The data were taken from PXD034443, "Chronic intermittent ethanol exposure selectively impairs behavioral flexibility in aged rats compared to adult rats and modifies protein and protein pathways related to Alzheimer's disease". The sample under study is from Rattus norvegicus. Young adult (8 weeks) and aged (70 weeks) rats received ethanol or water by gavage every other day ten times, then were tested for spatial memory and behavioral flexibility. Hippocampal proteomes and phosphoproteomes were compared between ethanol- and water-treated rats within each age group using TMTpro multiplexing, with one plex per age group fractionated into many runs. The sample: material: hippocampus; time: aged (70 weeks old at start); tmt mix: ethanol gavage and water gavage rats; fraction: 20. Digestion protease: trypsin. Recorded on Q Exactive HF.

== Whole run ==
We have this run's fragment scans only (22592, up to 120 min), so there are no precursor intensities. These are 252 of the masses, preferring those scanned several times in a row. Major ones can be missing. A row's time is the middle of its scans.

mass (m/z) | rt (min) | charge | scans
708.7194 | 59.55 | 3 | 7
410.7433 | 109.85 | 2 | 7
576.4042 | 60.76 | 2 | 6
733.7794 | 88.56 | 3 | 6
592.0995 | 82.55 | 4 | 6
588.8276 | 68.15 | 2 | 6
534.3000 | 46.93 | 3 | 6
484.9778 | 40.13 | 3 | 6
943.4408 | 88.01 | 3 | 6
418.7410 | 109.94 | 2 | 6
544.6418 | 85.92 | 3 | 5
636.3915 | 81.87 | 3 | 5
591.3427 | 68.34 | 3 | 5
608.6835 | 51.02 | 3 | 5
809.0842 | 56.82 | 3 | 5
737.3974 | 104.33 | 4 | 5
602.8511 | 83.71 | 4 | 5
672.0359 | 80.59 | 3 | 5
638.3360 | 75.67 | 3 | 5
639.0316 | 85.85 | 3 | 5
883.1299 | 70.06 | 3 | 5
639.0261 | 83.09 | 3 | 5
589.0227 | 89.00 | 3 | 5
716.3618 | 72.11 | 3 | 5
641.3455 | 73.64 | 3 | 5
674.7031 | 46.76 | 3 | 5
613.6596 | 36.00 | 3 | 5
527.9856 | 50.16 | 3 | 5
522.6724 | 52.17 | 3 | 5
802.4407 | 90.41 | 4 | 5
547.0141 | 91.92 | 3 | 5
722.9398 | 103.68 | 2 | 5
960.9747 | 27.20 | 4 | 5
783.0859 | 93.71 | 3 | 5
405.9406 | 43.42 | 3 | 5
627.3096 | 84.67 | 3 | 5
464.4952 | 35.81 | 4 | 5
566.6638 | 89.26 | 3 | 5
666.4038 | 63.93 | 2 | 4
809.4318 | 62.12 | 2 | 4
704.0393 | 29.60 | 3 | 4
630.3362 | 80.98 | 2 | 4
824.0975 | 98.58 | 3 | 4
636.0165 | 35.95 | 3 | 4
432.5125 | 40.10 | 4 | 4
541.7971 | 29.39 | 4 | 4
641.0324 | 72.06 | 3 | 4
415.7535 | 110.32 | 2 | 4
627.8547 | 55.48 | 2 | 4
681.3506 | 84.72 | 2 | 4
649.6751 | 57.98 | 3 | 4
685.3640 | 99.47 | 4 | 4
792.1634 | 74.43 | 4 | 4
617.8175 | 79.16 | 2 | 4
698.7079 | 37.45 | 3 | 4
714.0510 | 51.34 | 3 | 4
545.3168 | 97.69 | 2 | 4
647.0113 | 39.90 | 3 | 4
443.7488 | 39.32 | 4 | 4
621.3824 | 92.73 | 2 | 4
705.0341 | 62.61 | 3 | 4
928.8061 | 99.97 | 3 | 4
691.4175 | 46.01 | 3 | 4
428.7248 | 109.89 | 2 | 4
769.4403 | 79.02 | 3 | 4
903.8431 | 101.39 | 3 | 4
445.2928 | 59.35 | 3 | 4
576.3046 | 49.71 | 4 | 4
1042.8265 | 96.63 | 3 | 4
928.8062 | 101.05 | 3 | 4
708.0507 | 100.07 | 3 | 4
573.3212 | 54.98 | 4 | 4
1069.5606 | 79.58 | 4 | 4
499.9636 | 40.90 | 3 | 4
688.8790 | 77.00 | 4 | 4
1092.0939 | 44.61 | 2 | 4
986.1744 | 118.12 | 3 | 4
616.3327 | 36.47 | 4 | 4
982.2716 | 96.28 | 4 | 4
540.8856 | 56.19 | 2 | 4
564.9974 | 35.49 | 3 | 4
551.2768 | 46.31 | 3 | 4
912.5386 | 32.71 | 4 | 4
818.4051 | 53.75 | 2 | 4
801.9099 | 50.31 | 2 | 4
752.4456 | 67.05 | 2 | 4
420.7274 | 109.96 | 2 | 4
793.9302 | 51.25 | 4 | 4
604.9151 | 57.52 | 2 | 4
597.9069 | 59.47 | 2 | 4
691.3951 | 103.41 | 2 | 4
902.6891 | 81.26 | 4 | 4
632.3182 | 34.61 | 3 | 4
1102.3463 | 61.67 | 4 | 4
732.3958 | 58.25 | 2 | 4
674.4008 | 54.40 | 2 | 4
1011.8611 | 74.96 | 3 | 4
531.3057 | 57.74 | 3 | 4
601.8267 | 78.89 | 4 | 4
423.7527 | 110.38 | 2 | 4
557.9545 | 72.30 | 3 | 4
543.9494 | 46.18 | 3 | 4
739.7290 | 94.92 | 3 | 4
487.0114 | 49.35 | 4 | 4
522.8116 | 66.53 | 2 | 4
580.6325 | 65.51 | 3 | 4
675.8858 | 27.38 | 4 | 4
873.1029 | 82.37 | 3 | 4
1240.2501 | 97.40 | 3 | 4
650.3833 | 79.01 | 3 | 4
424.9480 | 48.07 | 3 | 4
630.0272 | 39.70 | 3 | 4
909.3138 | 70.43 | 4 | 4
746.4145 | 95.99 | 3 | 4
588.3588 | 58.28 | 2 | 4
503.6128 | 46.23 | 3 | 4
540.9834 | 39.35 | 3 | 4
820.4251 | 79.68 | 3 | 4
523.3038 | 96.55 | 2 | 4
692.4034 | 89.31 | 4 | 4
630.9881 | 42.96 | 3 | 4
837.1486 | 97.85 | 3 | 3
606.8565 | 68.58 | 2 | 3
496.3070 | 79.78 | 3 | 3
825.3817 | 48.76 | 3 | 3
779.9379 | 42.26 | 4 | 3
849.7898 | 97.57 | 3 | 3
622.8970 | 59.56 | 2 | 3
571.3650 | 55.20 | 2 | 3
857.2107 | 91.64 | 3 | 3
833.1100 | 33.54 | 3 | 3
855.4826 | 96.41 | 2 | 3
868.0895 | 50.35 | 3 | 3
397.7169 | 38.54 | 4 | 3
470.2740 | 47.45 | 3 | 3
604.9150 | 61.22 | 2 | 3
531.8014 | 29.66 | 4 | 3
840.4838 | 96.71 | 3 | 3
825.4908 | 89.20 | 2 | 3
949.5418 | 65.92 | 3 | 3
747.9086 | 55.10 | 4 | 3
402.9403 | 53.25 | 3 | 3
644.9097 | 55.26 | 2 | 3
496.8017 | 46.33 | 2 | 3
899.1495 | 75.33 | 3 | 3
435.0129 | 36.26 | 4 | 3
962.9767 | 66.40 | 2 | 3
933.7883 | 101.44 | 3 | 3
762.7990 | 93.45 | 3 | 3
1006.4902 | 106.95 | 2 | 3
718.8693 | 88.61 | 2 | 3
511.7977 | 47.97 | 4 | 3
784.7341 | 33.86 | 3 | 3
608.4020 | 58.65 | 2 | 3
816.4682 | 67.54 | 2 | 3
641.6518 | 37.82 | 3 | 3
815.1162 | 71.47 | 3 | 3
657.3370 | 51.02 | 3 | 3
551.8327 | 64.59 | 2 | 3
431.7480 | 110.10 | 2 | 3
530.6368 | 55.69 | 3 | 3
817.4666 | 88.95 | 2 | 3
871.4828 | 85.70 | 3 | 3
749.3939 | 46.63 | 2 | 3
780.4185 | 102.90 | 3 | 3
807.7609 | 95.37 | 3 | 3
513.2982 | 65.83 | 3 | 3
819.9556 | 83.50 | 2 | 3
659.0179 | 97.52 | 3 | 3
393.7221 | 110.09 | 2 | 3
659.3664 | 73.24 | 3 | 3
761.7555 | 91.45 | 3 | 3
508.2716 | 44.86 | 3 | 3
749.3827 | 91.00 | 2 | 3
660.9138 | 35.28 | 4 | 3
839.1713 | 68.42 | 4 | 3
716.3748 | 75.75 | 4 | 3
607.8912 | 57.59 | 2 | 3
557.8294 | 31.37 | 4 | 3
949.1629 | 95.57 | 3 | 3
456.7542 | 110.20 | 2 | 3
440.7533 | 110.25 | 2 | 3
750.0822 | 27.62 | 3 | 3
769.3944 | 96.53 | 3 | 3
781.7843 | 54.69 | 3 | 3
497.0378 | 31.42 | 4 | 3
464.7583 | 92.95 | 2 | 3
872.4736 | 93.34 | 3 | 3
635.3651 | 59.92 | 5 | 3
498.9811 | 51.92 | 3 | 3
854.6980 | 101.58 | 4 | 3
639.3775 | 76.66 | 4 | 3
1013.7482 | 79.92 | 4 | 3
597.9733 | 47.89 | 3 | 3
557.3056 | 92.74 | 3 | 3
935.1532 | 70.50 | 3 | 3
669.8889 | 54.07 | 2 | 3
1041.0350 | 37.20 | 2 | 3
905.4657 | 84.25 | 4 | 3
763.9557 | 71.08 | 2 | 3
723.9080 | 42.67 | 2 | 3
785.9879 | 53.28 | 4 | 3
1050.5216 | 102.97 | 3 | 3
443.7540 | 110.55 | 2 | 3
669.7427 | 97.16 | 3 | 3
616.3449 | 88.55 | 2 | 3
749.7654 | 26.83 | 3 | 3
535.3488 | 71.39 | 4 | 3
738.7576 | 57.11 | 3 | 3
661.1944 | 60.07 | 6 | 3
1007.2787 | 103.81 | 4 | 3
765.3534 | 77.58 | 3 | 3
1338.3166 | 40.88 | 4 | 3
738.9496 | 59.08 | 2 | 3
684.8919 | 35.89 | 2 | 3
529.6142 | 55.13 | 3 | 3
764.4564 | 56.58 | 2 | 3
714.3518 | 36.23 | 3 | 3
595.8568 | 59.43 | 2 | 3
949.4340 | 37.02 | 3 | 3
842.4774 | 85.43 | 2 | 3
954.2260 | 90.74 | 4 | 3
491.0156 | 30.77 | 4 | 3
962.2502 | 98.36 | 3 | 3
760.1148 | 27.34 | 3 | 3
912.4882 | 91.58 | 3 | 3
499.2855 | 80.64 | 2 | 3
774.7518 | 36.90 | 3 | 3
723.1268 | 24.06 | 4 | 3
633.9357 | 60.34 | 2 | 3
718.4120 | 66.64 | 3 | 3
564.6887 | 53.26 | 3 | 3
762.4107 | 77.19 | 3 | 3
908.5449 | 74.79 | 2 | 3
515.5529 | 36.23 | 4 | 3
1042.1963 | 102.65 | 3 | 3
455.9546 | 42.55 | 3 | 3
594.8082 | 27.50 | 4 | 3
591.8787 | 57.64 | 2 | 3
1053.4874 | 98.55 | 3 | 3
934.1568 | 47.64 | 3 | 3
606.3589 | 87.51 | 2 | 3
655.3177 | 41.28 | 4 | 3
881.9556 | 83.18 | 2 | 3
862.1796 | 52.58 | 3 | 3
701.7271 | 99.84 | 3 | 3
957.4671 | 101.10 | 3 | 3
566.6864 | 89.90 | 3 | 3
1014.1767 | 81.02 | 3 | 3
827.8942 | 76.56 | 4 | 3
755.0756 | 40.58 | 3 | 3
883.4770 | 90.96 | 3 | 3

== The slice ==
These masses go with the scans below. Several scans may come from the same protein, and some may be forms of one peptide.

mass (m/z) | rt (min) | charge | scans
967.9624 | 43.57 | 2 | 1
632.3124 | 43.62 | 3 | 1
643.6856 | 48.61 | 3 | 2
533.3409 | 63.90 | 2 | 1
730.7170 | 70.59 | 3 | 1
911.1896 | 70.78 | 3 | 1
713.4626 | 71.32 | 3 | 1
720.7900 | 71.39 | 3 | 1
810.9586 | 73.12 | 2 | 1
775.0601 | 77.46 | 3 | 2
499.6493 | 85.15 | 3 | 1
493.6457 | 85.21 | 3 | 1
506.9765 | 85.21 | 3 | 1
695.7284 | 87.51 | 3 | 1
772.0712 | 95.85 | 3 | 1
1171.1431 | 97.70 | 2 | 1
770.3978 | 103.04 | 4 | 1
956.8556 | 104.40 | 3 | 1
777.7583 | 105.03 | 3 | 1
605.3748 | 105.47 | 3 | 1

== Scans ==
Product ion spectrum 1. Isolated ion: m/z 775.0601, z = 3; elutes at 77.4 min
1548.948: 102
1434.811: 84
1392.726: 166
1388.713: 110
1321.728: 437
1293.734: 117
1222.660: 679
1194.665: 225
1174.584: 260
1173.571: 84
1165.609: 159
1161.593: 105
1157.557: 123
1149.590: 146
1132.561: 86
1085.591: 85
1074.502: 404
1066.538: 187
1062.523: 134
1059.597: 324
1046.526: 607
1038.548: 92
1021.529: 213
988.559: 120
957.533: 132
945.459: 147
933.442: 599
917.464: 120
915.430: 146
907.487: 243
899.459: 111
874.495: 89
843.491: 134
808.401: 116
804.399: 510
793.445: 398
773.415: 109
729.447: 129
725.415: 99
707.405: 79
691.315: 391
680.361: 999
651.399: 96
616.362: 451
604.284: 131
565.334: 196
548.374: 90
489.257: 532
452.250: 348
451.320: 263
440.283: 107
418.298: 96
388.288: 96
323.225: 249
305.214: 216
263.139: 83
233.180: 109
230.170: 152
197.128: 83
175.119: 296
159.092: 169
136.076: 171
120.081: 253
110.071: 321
ID: [TMTpro]-M[Oxidation]LDINNQQLELSDWQR (confidence 99%)
From: Agrin (Agrn, P25304)
Assignments:
159.092	W immonium
175.119	y1
305.214	tag ion
452.250	b1
489.257	y3
565.334	b2
604.284	y4
616.362	b3-CH4SO
680.361	b3
691.315	y5
729.447	b4-CH4SO
793.445	b4
804.399	y6
843.491	b5-CH4SO
907.487	b5
915.430	y7-H2O
933.442	y7
957.533	b6-CH4SO
1021.529	b6
1046.526	y8
1085.591	b7-CH4SO
1132.561	b7-NH3
1149.590	b7
1157.557	y9-NH3
1174.584	y9

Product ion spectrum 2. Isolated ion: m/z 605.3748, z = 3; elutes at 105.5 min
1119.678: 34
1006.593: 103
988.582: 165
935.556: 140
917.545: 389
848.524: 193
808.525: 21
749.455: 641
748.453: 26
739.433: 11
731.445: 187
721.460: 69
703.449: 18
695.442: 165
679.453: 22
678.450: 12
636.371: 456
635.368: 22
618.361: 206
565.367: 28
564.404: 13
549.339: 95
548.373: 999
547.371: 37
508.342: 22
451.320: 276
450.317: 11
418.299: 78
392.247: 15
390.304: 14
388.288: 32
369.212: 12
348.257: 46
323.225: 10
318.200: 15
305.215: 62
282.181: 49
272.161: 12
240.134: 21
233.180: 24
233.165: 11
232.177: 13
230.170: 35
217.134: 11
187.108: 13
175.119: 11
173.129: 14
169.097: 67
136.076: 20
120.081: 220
ID: [TMTpro]-LMSIVSALFPK[TMTpro] (confidence 99%)
From: FRY like transcription coactivator (Fryl, D3ZQY4)
Assignments:
120.081	F immonium
169.097	VS-H2O internal
187.108	VS internal
272.161	SAL internal
305.215	tag ion
390.304	a1
418.299	b1
451.320	y1
548.373	y2
549.339	b2
618.361	b3-H2O
636.371	b3
695.442	y3
721.460	a4
731.445	b4-H2O
749.455	b4
808.525	y4
848.524	b5
917.545	b6-H2O
935.556	b6
988.582	b7-H2O
1006.593	b7
1119.678	b8

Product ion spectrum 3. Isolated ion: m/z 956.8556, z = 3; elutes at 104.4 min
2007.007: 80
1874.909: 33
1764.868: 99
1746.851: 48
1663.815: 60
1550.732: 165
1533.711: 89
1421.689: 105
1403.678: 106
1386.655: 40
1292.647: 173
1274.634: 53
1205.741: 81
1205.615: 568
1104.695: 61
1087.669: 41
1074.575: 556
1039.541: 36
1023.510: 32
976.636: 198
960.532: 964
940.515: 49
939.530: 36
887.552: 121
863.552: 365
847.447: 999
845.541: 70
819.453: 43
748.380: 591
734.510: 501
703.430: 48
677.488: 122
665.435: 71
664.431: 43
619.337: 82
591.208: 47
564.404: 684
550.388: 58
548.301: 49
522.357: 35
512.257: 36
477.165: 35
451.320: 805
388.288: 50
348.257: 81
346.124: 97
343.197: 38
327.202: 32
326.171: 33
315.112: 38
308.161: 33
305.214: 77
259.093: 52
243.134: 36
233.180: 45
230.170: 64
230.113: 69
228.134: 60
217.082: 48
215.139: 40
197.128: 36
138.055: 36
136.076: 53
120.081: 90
ID: [TMTpro]-NEAEVINMSEELTQLEGILK[TMTpro] (confidence 99%)
From: FRY like transcription coactivator (Fryl, D3ZQY4)
Assignments:
197.128	LT-H2O internal
215.139	LT internal
217.082	SE internal
228.134	IN internal
230.113	TQ internal
243.134	EL internal
259.093	EE internal
305.214	tag ion
327.202	VIN internal
343.197	LTQ internal
346.124	SEE internal
451.320	y1
477.165	MSEE internal
548.301	b2
564.404	y2
619.337	b3
677.488	y3
734.510	y4
748.380	b4
819.453	a5
845.541	y5-H2O
847.447	b5
863.552	y5
960.532	b6
976.636	y6
1074.575	b7
1087.669	y7-NH3
1104.695	y7
1205.615	b8
1205.741	y8
1274.634	b9-H2O
1292.647	b9
1403.678	b10-H2O
1421.689	b10
1533.711	b11-NH3
1550.732	b11
1663.815	b12
1746.851	b13-H2O
1764.868	b13
1874.909	b14-H2O

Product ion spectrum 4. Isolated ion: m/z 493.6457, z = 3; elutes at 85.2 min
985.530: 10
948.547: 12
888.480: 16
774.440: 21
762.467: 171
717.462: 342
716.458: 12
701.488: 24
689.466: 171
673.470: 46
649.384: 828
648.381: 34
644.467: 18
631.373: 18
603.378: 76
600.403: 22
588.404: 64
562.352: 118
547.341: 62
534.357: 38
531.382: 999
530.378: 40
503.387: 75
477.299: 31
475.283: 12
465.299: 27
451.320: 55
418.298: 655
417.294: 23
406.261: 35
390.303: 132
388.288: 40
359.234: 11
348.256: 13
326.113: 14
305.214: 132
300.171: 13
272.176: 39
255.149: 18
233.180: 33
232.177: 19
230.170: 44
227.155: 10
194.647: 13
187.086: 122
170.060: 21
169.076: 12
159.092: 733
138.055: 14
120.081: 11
ID: [TMTpro]-LLWIDT[Dehydrated]K[TMTpro] (confidence 70%) or [TMTpro]-LLWID[Dehydrated]TK[TMTpro] (confidence 20%)
The fragments leave the site open.
From: Mitochondrial proton/calcium exchanger protein (Letm1, Q5XIN6) (or a close relative)
Assignments (best match):
159.092	W immonium
272.176	LW-CO internal
300.171	LW internal
305.214	tag ion
390.303	a1
418.298	b1
451.320	y1
503.387	a2
531.382	b2
534.357	y2
631.373	y3-H2O
649.384	y3
689.466	a3
717.462	b3
762.467	y4
948.547	y5

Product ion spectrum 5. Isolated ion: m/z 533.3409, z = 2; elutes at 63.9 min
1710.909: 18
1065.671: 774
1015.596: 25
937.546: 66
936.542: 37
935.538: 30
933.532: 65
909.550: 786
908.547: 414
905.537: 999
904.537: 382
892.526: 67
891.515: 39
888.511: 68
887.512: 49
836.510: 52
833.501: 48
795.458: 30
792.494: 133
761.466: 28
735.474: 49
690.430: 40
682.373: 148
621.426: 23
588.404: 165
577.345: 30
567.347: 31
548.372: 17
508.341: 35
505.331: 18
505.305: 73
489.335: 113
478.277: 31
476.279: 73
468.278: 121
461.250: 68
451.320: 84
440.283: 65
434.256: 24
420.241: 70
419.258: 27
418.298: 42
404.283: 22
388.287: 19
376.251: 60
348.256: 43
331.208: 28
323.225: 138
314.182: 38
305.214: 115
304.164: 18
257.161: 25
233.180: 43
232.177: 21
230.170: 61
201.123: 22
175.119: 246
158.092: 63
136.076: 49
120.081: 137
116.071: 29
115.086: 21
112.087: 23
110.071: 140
ID: [TMTpro]-ALVFGVR (confidence 99%)
From: Mitochondrial poly(A) polymerase (Mtpap, D3ZPN5)
Assignments:
112.087	R-NH3 immonium
120.081	F immonium
158.092	y1-NH3
175.119	y1
257.161	y2-NH3
305.214	tag ion
314.182	y3-NH3
331.208	y3
348.256	a1
376.251	b1
461.250	y4-NH3
478.277	y4
489.335	b2
577.345	y5
588.404	b3
690.430	y6
735.474	b4
792.494	b5
1065.671	precursor

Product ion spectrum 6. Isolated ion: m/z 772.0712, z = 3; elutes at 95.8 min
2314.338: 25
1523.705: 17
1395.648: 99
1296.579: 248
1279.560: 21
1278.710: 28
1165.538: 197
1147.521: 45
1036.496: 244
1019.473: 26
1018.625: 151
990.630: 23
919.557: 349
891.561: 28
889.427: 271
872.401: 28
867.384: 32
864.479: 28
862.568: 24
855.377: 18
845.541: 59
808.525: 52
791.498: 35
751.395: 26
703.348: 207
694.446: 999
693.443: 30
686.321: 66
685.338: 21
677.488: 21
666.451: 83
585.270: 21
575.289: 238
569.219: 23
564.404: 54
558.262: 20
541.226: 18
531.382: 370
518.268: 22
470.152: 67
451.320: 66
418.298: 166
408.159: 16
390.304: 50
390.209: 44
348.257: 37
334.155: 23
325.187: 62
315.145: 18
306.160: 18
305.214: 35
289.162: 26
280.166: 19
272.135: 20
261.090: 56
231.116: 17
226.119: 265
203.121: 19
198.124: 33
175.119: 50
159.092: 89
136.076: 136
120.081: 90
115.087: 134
ID: [TMTpro]-ILYPQVMEFWQGQTNR (confidence 99%)
From: Pyridoxine-5'-phosphate oxidase (Pnpo, O88794)
Assignments:
120.081	F immonium
136.076	Y immonium
159.092	W immonium
175.119	y1
198.124	PQ-CO internal
203.121	VM-CO internal
226.119	PQ internal
231.116	VM internal
261.090	ME internal
272.135	y2-NH3
289.162	y2
305.214	tag ion
306.160	FW-CO internal
315.145	WQ internal
325.187	PQV internal
334.155	FW internal
390.209	y3
390.304	a1
408.159	MEF internal
418.298	b1
518.268	y4
531.382	b2
558.262	y5-NH3
575.289	y5
585.270	PQVME internal
666.451	a3
685.338	y6-H2O
686.321	y6-NH3
694.446	b3
703.348	y6
791.498	b4
872.401	y7-NH3
889.427	y7
891.561	a5
919.557	b5
990.630	a6
1018.625	b6
1019.473	y8-NH3
1036.496	y8
1147.521	y9-H2O
1165.538	y9
1278.710	b8
1279.560	y10-NH3
1296.579	y10
1395.648	y11
1523.705	y12

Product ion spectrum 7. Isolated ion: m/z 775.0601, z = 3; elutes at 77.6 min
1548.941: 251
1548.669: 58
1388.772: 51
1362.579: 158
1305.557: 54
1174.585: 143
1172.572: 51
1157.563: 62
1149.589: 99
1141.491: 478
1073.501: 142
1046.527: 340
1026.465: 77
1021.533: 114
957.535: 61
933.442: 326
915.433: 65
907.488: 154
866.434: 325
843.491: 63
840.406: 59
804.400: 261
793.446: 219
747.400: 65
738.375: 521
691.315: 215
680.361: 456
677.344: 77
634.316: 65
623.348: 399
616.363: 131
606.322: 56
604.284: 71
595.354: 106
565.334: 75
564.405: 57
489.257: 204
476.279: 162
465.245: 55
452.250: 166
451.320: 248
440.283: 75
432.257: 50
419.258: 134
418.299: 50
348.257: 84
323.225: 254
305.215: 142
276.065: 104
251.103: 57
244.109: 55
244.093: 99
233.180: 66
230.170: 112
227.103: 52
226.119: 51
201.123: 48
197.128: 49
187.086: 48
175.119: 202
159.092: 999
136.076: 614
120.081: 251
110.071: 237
Same precursor as scan 1 and at about the same time. The peaks in common include scan 1's y1, y3, y4, y5, y6, y7, y8 and y9.
ID: [TMTpro]-M[Oxidation]LDINNQQLELSDWQR (confidence 99%)
From: Agrin (Agrn, P25304)
Assignments:
159.092	W immonium
175.119	y1
305.215	tag ion
452.250	b1
489.257	y3
565.334	b2
604.284	y4
616.363	b3-CH4SO
680.361	b3
691.315	y5
793.446	b4
804.400	y6
843.491	b5-CH4SO
907.488	b5
915.433	y7-H2O
933.442	y7
957.535	b6-CH4SO
1021.533	b6
1046.527	y8
1149.589	b7
1157.563	y9-NH3
1174.585	y9

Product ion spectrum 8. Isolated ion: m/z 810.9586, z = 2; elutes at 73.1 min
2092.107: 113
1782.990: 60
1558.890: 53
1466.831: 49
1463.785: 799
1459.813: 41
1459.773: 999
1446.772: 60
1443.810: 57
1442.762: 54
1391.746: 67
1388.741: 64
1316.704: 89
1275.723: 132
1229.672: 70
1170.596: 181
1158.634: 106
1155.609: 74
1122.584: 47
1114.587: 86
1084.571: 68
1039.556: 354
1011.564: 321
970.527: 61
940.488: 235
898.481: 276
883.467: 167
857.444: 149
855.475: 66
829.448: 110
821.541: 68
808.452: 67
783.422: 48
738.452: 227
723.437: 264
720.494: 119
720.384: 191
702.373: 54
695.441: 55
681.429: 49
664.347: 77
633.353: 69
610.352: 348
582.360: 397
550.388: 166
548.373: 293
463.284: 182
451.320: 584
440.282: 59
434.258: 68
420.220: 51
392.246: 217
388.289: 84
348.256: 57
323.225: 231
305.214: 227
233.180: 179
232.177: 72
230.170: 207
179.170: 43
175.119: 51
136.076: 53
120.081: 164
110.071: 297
ID: [TMTpro]-SAFLC[Carbamidomethyl]GVMK[TMTpro] (confidence 99%)
From: Heterogeneous nuclear ribonucleoprotein Q (Syncrip, M0R735)
Assignments:
120.081	F immonium
305.214	tag ion
392.246	b1
451.320	y1
463.284	b2
582.360	y2
610.352	b3
681.429	y3
695.441	a4
723.437	b4
738.452	y4
855.475	a5
883.467	b5
898.481	y5
940.488	b6
1011.564	y6
1039.556	b7
1158.634	y7
1170.596	b8
1229.672	y8

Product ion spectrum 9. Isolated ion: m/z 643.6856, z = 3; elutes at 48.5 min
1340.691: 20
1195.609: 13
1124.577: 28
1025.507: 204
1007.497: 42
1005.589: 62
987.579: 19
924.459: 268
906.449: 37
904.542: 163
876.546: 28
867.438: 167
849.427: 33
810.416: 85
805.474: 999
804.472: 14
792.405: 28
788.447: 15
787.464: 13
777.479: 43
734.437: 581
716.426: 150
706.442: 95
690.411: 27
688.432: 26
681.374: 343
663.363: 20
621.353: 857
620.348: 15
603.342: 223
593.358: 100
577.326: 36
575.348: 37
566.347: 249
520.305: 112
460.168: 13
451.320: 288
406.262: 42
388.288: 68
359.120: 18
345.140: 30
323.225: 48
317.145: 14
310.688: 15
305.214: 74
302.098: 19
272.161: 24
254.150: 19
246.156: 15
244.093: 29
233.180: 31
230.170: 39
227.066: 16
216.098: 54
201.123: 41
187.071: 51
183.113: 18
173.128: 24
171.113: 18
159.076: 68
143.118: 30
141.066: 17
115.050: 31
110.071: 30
ID: [TMTpro]-TNTLAVTGGEDDK[TMTpro] (confidence 99%)
From: Angio-associated, migratory cell protein (Aamp, G3V7V2)
Assignments:
115.050	GG internal
141.066	TG-H2O internal
143.118	AV-CO internal
159.076	TG internal
171.113	AV internal
173.128	VT-CO internal
183.113	VT-H2O internal
187.071	GE internal
201.123	VT internal
216.098	NT internal
244.093	GGE internal
254.150	AVT-H2O internal
272.161	AVT internal
302.098	GED internal
305.214	tag ion
345.140	TGGE internal
359.120	GGED internal
406.262	b1
451.320	y1
520.305	b2
566.347	y2
593.358	a3
603.342	b3-H2O
621.353	b3
663.363	y3-H2O
681.374	y3
706.442	a4
716.426	b4-H2O
734.437	b4
777.479	a5
787.464	b5-H2O
788.447	b5-NH3
792.405	y4-H2O
805.474	b5
810.416	y4
849.427	y5-H2O
867.438	y5
876.546	a6
904.542	b6
906.449	y6-H2O
924.459	y6
987.579	b7-H2O
1005.589	b7
1007.497	y7-H2O
1025.507	y7
1124.577	y8
1195.609	y9

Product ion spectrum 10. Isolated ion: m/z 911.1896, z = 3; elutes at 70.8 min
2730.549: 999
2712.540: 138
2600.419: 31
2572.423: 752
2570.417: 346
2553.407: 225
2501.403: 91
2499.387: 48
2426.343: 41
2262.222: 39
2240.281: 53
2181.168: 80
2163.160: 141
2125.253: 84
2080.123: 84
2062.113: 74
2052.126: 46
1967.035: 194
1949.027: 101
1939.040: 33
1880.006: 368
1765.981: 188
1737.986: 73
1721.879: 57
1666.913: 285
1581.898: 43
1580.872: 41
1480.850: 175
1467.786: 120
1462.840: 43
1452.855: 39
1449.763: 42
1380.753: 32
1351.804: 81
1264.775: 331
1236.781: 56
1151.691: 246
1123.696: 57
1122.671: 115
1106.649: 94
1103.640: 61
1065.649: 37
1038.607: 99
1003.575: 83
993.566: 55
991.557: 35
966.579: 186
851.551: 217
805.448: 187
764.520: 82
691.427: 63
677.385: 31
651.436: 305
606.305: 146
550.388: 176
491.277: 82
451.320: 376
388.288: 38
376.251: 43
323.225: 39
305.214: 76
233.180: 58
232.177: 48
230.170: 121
ID: [TMTpro]-ADDK[TMTpro]LISEEGVDSLTVK[TMTpro] (confidence 99%)
From: Mitochondrial proton/calcium exchanger protein (Letm1, Q5XIN6)
Assignments:
305.214	tag ion
376.251	b1
451.320	y1
491.277	b2
550.388	y2
606.305	b3
651.436	y3
764.520	y4
805.448	b9(2+)
851.551	y5
966.579	y6
1038.607	b4
1065.649	y7
1122.671	y8
1123.696	a5
1151.691	b5
1236.781	a6
1264.775	b6
1351.804	b7
1380.753	y10
1449.763	y11-H2O
1452.855	a8
1462.840	b8-H2O
1467.786	y11
1480.850	b8
1580.872	y12
1666.913	b10
1737.986	a11
1765.981	b11

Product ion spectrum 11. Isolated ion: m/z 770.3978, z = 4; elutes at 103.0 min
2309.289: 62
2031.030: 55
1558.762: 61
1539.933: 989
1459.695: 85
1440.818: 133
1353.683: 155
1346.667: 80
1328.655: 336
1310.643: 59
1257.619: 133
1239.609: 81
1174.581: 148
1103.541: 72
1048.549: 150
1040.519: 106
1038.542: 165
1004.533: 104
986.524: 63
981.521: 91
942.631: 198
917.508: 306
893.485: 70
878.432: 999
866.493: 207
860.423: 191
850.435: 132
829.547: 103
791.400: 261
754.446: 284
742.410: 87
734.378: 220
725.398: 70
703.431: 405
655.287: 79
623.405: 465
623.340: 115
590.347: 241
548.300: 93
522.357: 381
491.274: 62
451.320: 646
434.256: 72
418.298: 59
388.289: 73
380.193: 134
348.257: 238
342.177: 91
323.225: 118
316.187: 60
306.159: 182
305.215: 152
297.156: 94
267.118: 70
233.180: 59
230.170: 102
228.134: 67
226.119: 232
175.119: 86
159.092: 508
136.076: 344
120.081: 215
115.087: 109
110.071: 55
ID: [TMTpro]-GEGWGSPQATAMVLNNLMYMTAK[TMTpro] (confidence 98%)
From: FRY like transcription coactivator (Fryl, D3ZQY4)
Assignments:
136.076	Y immonium
159.092	W immonium
226.119	PQ internal
228.134	LN internal
297.156	PQA internal
305.215	tag ion
342.177	LNN internal
451.320	y1
491.274	b2
522.357	y2
548.300	b3
623.405	y3
734.378	b4
754.446	y4
791.400	b5
850.435	a6
860.423	b6-H2O
878.432	b6
917.508	y5
1048.549	y6
1103.541	b8
1174.581	b9
1257.619	b10-H2O
1328.655	b11-H2O
1346.667	b11
1459.695	b12-H2O
1558.762	b13-H2O
2031.030	b17

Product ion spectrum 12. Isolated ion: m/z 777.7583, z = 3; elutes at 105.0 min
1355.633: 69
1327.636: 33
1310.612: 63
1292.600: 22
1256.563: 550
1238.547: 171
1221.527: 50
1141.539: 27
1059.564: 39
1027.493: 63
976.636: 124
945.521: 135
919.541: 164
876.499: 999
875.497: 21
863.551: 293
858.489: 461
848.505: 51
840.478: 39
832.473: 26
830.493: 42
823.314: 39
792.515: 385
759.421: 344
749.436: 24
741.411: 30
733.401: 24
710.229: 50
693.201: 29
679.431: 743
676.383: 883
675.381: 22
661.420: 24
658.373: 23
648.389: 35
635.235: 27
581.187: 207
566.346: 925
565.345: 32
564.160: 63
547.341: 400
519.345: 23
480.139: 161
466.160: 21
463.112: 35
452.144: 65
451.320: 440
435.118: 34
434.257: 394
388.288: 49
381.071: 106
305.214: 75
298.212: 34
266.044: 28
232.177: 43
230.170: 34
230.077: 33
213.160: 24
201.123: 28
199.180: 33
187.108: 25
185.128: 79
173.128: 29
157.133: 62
ID: [TMTpro]-ELETVC[Trioxidation]NDVLALLDK[TMTpro] (confidence 90%)
From: 14-3-3 protein eta (Ywhah, P68511)
Assignments:
157.133	LA-CO internal
173.128	TV-CO internal
185.128	LA internal
201.123	TV internal
213.160	VL internal
230.077	ND internal
266.044	C[Trioxidation]N internal
298.212	LAL internal
305.214	tag ion
381.071	C[Trioxidation]ND internal
434.257	b1
451.320	y1
466.160	TVC[Trioxidation]N internal
480.139	VC[Trioxidation]ND internal
519.345	a2
547.341	b2
566.346	y2
648.389	a3
658.373	b3-H2O
661.420	y3-H2O
676.383	b3
679.431	y3
759.421	b4-H2O
792.515	y4
848.505	a5
858.489	b5-H2O
863.551	y5
876.499	b5
976.636	y6
1027.493	b6
1141.539	b7
1238.547	b8-H2O
1256.563	b8
1327.636	a9
1355.633	b9

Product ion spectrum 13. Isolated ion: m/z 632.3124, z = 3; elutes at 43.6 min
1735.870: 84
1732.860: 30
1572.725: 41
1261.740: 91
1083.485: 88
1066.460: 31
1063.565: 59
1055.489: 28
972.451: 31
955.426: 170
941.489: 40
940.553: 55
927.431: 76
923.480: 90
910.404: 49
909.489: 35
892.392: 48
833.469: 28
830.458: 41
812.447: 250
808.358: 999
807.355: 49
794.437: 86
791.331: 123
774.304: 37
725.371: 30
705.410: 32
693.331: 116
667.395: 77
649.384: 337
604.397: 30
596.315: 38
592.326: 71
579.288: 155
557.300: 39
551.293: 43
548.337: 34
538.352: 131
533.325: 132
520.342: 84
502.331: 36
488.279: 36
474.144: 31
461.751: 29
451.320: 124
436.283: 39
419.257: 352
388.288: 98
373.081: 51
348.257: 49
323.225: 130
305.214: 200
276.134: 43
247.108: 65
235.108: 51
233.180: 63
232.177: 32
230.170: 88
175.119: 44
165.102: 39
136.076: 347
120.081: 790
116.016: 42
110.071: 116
ID: [TMTpro]-NC[Carbamidomethyl]NDFQYE[Dehydrated]SK[TMTpro] (confidence 55%) or [TMTpro]-NC[Carbamidomethyl]NDFQYES[Dehydrated]K[TMTpro] (confidence 20%)
The fragments leave the site open.
From: 14-3-3 protein eta (Ywhah, P68511), if the peptide is right
Assignments (best match):
120.081	F immonium
136.076	Y immonium
276.134	FQ internal
305.214	tag ion
419.257	b1
451.320	y1
461.751	y5-H2O(2+)
520.342	y2-H2O
538.352	y2
551.293	a2
579.288	b2
649.384	y3
693.331	b3
791.331	b4-NH3
794.437	y4-H2O
808.358	b4
812.447	y4
923.480	y5-NH3
927.431	a5
955.426	b5
1055.489	a6
1066.460	b6-NH3
1083.485	b6

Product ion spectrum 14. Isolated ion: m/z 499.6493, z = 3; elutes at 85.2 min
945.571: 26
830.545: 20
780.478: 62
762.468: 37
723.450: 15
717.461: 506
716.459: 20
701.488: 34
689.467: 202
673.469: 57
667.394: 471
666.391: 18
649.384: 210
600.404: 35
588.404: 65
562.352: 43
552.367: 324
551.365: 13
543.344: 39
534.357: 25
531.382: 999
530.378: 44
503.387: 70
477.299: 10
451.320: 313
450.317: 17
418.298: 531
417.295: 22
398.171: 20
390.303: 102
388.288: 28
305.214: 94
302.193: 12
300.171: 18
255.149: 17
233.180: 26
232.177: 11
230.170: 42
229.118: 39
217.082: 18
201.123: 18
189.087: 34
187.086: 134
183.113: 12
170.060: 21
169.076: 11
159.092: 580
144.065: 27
ID: [TMTpro]-LLWIDTK[TMTpro] (confidence 99%)
From: Mitochondrial proton/calcium exchanger protein (Letm1, Q5XIN6) (or a close relative)
Assignments:
159.092	W immonium
189.087	DT-CO internal
201.123	ID-CO internal
217.082	DT internal
229.118	ID internal
300.171	LW internal
305.214	tag ion
390.303	a1
418.298	b1
451.320	y1
503.387	a2
531.382	b2
534.357	y2-H2O
552.367	y2
649.384	y3-H2O
667.394	y3
689.467	a3
717.461	b3
762.468	y4-H2O
780.478	y4
830.545	b4
945.571	b5

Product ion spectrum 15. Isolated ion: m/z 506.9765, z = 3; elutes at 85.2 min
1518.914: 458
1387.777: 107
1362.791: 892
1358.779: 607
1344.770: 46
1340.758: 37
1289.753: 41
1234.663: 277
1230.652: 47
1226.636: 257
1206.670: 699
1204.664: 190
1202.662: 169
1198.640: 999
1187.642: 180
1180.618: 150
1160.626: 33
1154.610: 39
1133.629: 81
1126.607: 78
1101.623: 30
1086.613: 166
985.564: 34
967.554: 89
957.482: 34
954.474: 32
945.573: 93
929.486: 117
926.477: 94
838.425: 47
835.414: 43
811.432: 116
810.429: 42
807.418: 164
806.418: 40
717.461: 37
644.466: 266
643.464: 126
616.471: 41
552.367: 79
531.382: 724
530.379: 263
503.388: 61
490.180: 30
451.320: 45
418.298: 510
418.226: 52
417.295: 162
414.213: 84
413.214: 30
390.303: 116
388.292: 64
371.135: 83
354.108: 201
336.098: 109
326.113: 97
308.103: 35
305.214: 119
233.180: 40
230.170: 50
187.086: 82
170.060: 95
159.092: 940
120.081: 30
Against scan 14, the neutral mass is about 21.98 Da heavier. Shared peaks include scan 14's b1, b2, b3, y1 and y2. Moved by the same mass: that scan's b5 to 967.554.
ID: [TMTpro]-LLWIDTK[TMTpro] and a sodium ion in place of a proton (+21.982 Da), position not fixed by the fragments (confidence 90%)
From: Mitochondrial proton/calcium exchanger protein (Letm1, Q5XIN6) (or a close relative)
Assignments:
159.092	W immonium
305.214	tag ion
390.303	a1
418.298	b1
451.320	y1
503.388	a2
531.382	b2
552.367	y2
717.461	b3
967.554	b5
1101.623	y6
1518.914	precursor

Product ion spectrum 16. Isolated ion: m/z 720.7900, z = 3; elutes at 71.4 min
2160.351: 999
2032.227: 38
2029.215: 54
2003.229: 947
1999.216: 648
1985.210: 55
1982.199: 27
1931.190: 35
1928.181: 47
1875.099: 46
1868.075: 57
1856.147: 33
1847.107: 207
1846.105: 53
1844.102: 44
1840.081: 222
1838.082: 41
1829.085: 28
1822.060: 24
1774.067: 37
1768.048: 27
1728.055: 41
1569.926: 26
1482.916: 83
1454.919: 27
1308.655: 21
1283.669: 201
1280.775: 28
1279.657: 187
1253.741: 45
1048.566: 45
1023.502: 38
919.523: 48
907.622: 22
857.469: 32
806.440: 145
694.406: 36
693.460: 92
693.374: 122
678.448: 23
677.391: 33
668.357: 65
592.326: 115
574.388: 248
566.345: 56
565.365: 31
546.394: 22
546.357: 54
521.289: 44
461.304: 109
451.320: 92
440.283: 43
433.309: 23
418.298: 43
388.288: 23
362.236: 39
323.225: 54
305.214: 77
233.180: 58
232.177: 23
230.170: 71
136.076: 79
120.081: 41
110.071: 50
ID: [TMTpro]-GIK[TMTpro]PITLELGGK[TMTpro] plus a sodium ion in place of a proton (+21.982 Da), site not determined (confidence 40%)
From: 4-trimethylaminobutyraldehyde dehydrogenase (Aldh9a1, Q9JLJ3), if the peptide is right
Assignments:
305.214	tag ion
362.236	b1
433.309	y1-H2O
451.320	y1
565.365	y3
678.448	y4
907.622	b3
1253.741	y9
1454.919	a8
1482.916	b8
2160.351	precursor

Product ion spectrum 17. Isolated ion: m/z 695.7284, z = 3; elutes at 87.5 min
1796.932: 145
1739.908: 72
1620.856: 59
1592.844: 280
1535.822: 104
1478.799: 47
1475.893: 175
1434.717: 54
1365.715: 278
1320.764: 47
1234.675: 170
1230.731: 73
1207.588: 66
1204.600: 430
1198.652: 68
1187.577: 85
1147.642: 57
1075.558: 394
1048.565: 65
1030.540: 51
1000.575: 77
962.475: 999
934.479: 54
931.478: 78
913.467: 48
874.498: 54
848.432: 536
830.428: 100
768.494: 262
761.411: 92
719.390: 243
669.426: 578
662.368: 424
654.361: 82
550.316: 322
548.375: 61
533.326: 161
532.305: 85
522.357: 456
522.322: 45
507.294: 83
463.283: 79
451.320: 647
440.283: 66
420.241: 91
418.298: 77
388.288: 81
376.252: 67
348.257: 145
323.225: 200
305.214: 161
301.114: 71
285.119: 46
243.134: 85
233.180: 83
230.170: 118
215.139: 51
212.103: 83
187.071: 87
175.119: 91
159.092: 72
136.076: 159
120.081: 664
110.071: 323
ID: [TMTpro]-DLEGENIEIVFAK[TMTpro] (confidence 99%)
From: Heterogeneous nuclear ribonucleoprotein Q (Syncrip, M0R735)
Assignments:
120.081	F immonium
187.071	EG internal
215.139	LE-CO internal
243.134	LE internal
301.114	GEN internal
305.214	tag ion
420.241	b1
451.320	y1
522.357	y2
533.326	b2
662.368	b3
669.426	y3
719.390	b4
768.494	y4
830.428	b5-H2O
848.432	b5
934.479	a6
962.475	b6
1075.558	b7
1187.577	b8-NH3
1204.600	b8
1535.822	y11-NH3

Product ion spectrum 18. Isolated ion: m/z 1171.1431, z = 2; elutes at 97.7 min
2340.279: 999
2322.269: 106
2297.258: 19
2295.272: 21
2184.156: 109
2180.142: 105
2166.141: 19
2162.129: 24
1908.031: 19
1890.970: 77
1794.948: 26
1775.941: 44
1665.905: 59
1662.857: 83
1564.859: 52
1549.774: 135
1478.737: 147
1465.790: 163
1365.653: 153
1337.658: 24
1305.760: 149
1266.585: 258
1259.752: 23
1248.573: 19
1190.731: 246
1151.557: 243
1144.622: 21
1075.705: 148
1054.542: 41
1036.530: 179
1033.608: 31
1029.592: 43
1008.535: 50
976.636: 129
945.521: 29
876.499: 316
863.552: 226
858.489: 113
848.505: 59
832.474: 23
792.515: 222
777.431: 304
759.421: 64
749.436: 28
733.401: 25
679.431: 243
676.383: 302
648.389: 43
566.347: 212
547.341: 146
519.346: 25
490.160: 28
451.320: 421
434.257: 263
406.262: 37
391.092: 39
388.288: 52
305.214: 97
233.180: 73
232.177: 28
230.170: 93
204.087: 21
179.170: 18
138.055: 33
Against scan 12, the neutral mass is about 10.02 Da heavier. The peaks in common include that scan's b3, b5, y1, y2, y3, y4, y5 and y6. Shifted by that mass: that scan's b7 to 1151.557, b8 to 1266.585, b9 to 1365.653.
ID: [TMTpro]-ELETVC[Carbamidomethyl]N[Deamidated]DVLALLDK[TMTpro] (confidence 99%)
From: 14-3-3 protein eta (Ywhah, P68511)
Assignments:
305.214	tag ion
391.092	C[Carbamidomethyl]N[Deamidated]D internal
406.262	a1
434.257	b1
451.320	y1
490.160	VC[Carbamidomethyl]N[Deamidated]D internal
519.346	a2
547.341	b2
566.347	y2
648.389	a3
676.383	b3
679.431	y3
733.401	y10(2+)
749.436	a4
759.421	b4-H2O
777.431	b4
792.515	y4
848.505	a5
858.489	b5-H2O
863.552	y5
876.499	b5
945.521	y14-H2O(2+)
976.636	y6
1008.535	a6
1036.530	b6
1075.705	y7
1151.557	b7
1190.731	y8
1248.573	b8-H2O
1266.585	b8
1305.760	y9
1337.658	a9
1365.653	b9
1465.790	y10
1478.737	b10
1549.774	b11
1564.859	y11
1662.857	b12
1665.905	y12
1775.941	b13
1794.948	y13
1890.970	b14
1908.031	y14

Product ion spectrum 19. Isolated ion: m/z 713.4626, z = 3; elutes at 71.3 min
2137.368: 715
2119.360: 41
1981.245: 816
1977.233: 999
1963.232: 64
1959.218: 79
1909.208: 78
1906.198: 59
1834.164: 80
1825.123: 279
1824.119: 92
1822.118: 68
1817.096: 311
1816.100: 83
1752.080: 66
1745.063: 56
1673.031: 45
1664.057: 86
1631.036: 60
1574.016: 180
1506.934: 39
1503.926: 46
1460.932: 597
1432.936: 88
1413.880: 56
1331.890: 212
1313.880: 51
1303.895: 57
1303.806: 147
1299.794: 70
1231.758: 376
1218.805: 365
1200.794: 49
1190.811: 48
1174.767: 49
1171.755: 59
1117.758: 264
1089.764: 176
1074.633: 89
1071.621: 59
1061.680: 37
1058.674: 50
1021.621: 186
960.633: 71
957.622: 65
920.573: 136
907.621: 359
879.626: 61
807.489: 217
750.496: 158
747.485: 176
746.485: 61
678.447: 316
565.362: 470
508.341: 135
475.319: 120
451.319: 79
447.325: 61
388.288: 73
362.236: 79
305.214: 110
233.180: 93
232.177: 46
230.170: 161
ID: [TMTpro]-GIK[TMTpro]PITLELGGK[TMTpro] (confidence 99%)
From: 4-trimethylaminobutyraldehyde dehydrogenase (Aldh9a1, Q9JLJ3)
Assignments:
305.214	tag ion
362.236	b1
447.325	a2
451.319	y1
475.319	b2
508.341	y2
565.362	y3
678.447	y4
807.489	y5
879.626	a3
907.621	b3
920.573	y6
1021.621	y7
1089.764	a5
1117.758	b5
1190.811	a6
1200.794	b6-H2O
1218.805	b6
1231.758	y9
1303.895	a7
1313.880	b7-H2O
1331.890	b7
1432.936	a8
1460.932	b8
1574.016	b9
1631.036	b10
1664.057	y10

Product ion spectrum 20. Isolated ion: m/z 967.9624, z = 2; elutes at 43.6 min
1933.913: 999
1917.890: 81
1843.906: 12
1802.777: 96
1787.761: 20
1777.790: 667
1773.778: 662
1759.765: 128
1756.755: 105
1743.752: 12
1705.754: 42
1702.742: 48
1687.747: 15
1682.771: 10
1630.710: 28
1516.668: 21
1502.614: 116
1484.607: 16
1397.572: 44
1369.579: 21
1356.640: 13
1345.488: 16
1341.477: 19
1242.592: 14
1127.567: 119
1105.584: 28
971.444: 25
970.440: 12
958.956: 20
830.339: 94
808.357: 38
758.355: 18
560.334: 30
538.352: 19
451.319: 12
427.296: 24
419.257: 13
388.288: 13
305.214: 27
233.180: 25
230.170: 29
ID: [TMTpro]-NC[Carbamidomethyl]NDFQYESK[TMTpro] with a sodium ion in place of a proton (+21.982 Da); the site is not settled (confidence 40%)
From: 14-3-3 protein eta (Ywhah, P68511), if the peptide is right
Assignments:
305.214	tag ion
419.257	b1
451.319	y1
538.352	y2
808.357	b4
958.956	precursor-H2O(2+)
1127.567	y6
1242.592	y7
1356.640	y8
1369.579	a8
1397.572	b8
1484.607	b9
1516.668	y9

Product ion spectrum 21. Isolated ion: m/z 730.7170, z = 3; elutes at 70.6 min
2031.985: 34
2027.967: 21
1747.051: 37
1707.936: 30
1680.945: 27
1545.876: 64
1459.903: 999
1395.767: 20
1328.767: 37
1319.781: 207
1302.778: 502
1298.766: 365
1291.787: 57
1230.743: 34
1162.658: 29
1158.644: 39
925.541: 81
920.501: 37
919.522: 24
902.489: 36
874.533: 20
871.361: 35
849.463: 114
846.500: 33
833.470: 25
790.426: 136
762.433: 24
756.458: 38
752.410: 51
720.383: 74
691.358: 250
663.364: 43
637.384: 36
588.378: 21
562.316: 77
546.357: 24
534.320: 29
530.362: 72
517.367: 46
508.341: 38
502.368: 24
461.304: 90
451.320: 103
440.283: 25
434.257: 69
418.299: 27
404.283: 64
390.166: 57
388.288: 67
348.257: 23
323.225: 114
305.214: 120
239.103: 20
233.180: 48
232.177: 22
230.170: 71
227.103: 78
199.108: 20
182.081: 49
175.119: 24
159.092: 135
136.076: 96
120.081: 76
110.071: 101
ID: [TMTpro]-EQEVPK[TMTpro]PEYWGGY (confidence 99%)
From: Pyridoxine-5'-phosphate oxidase (Pnpo, O88794)
Assignments:
136.076	Y immonium
159.092	W immonium
182.081	y1
239.103	y2
305.214	tag ion
390.166	PEY internal
434.257	b1
534.320	a2
562.316	b2
663.364	a3
691.358	b3
756.458	PK[TMTpro]PE internal
762.433	a4
790.426	b4
871.361	y7
919.522	PK[TMTpro]PEY internal
1291.787	a6
1319.781	b6
1545.876	b8

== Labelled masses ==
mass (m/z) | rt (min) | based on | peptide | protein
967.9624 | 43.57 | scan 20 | [TMTpro]-NC[Carbamidomethyl]NDFQYESK[TMTpro] and a sodium ion in place of a proton (+21.982 Da), position not fixed by the fragments (only a guess) | Ywhah, if the peptide is right
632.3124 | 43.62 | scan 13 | [TMTpro]-NC[Carbamidomethyl]NDFQYE[Dehydrated]SK[TMTpro] (uncertain) | Ywhah, if the peptide is right
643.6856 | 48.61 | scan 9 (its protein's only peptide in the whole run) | [TMTpro]-TNTLAVTGGEDDK[TMTpro] | Aamp (rests on one peptide)
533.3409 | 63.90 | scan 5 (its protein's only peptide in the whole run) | [TMTpro]-ALVFGVR | Mtpap (rests on one peptide)
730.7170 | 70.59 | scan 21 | [TMTpro]-EQEVPK[TMTpro]PEYWGGY | Pnpo
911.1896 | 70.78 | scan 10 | [TMTpro]-ADDK[TMTpro]LISEEGVDSLTVK[TMTpro] | Letm1
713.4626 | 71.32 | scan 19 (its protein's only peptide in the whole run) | [TMTpro]-GIK[TMTpro]PITLELGGK[TMTpro] | Aldh9a1 (rests on one peptide)
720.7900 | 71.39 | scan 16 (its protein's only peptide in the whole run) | [TMTpro]-GIK[TMTpro]PITLELGGK[TMTpro] plus a sodium ion in place of a proton (+21.982 Da), site not determined (only a guess) | Aldh9a1, if the peptide is right (rests on one peptide)
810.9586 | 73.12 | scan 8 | [TMTpro]-SAFLC[Carbamidomethyl]GVMK[TMTpro] | Syncrip
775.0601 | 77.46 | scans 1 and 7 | [TMTpro]-M[Oxidation]LDINNQQLELSDWQR | Agrn
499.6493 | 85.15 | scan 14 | [TMTpro]-LLWIDTK[TMTpro] | Letm1 (or a close relative)
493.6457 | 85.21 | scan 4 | [TMTpro]-LLWIDT[Dehydrated]K[TMTpro] (site uncertain) | Letm1 (or a close relative)
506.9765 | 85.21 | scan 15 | [TMTpro]-LLWIDTK[TMTpro] with a sodium ion in place of a proton (+21.982 Da) (unlocalised) | Letm1 (or a close relative)
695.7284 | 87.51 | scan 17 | [TMTpro]-DLEGENIEIVFAK[TMTpro] | Syncrip
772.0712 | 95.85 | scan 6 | [TMTpro]-ILYPQVMEFWQGQTNR | Pnpo
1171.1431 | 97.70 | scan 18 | [TMTpro]-ELETVC[Carbamidomethyl]N[Deamidated]DVLALLDK[TMTpro] | Ywhah
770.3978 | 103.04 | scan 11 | [TMTpro]-GEGWGSPQATAMVLNNLMYMTAK[TMTpro] | Fryl
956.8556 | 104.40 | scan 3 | [TMTpro]-NEAEVINMSEELTQLEGILK[TMTpro] | Fryl
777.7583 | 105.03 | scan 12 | [TMTpro]-ELETVC[Trioxidation]NDVLALLDK[TMTpro] | Ywhah
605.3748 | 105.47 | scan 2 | [TMTpro]-LMSIVSALFPK[TMTpro] | Fryl

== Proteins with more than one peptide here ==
- Scans 2, 3 and 11: 3 peptides of FRY like transcription coactivator (Fryl, D3ZQY4). These scans cover residues 495-505, 1465-1487 and 2966-2985 of its 3118 residues.
- Scans 4, 10, 14 and 15: 2 peptides of Mitochondrial proton/calcium exchanger protein (Letm1, Q5XIN6). These scans cover residues 169-175 and 356-372 of its 739 residues. 1 of the peptides could also come from a close relative.
- Scans 6 and 21: 2 peptides of Pyridoxine-5'-phosphate oxidase (Pnpo, O88794). These scans cover residues 197-225 of its 261 residues.
- Scans 8 and 17: 2 peptides of Heterogeneous nuclear ribonucleoprotein Q (Syncrip, M0R735). These scans cover residues 92-100 and 395-407 of its 602 residues.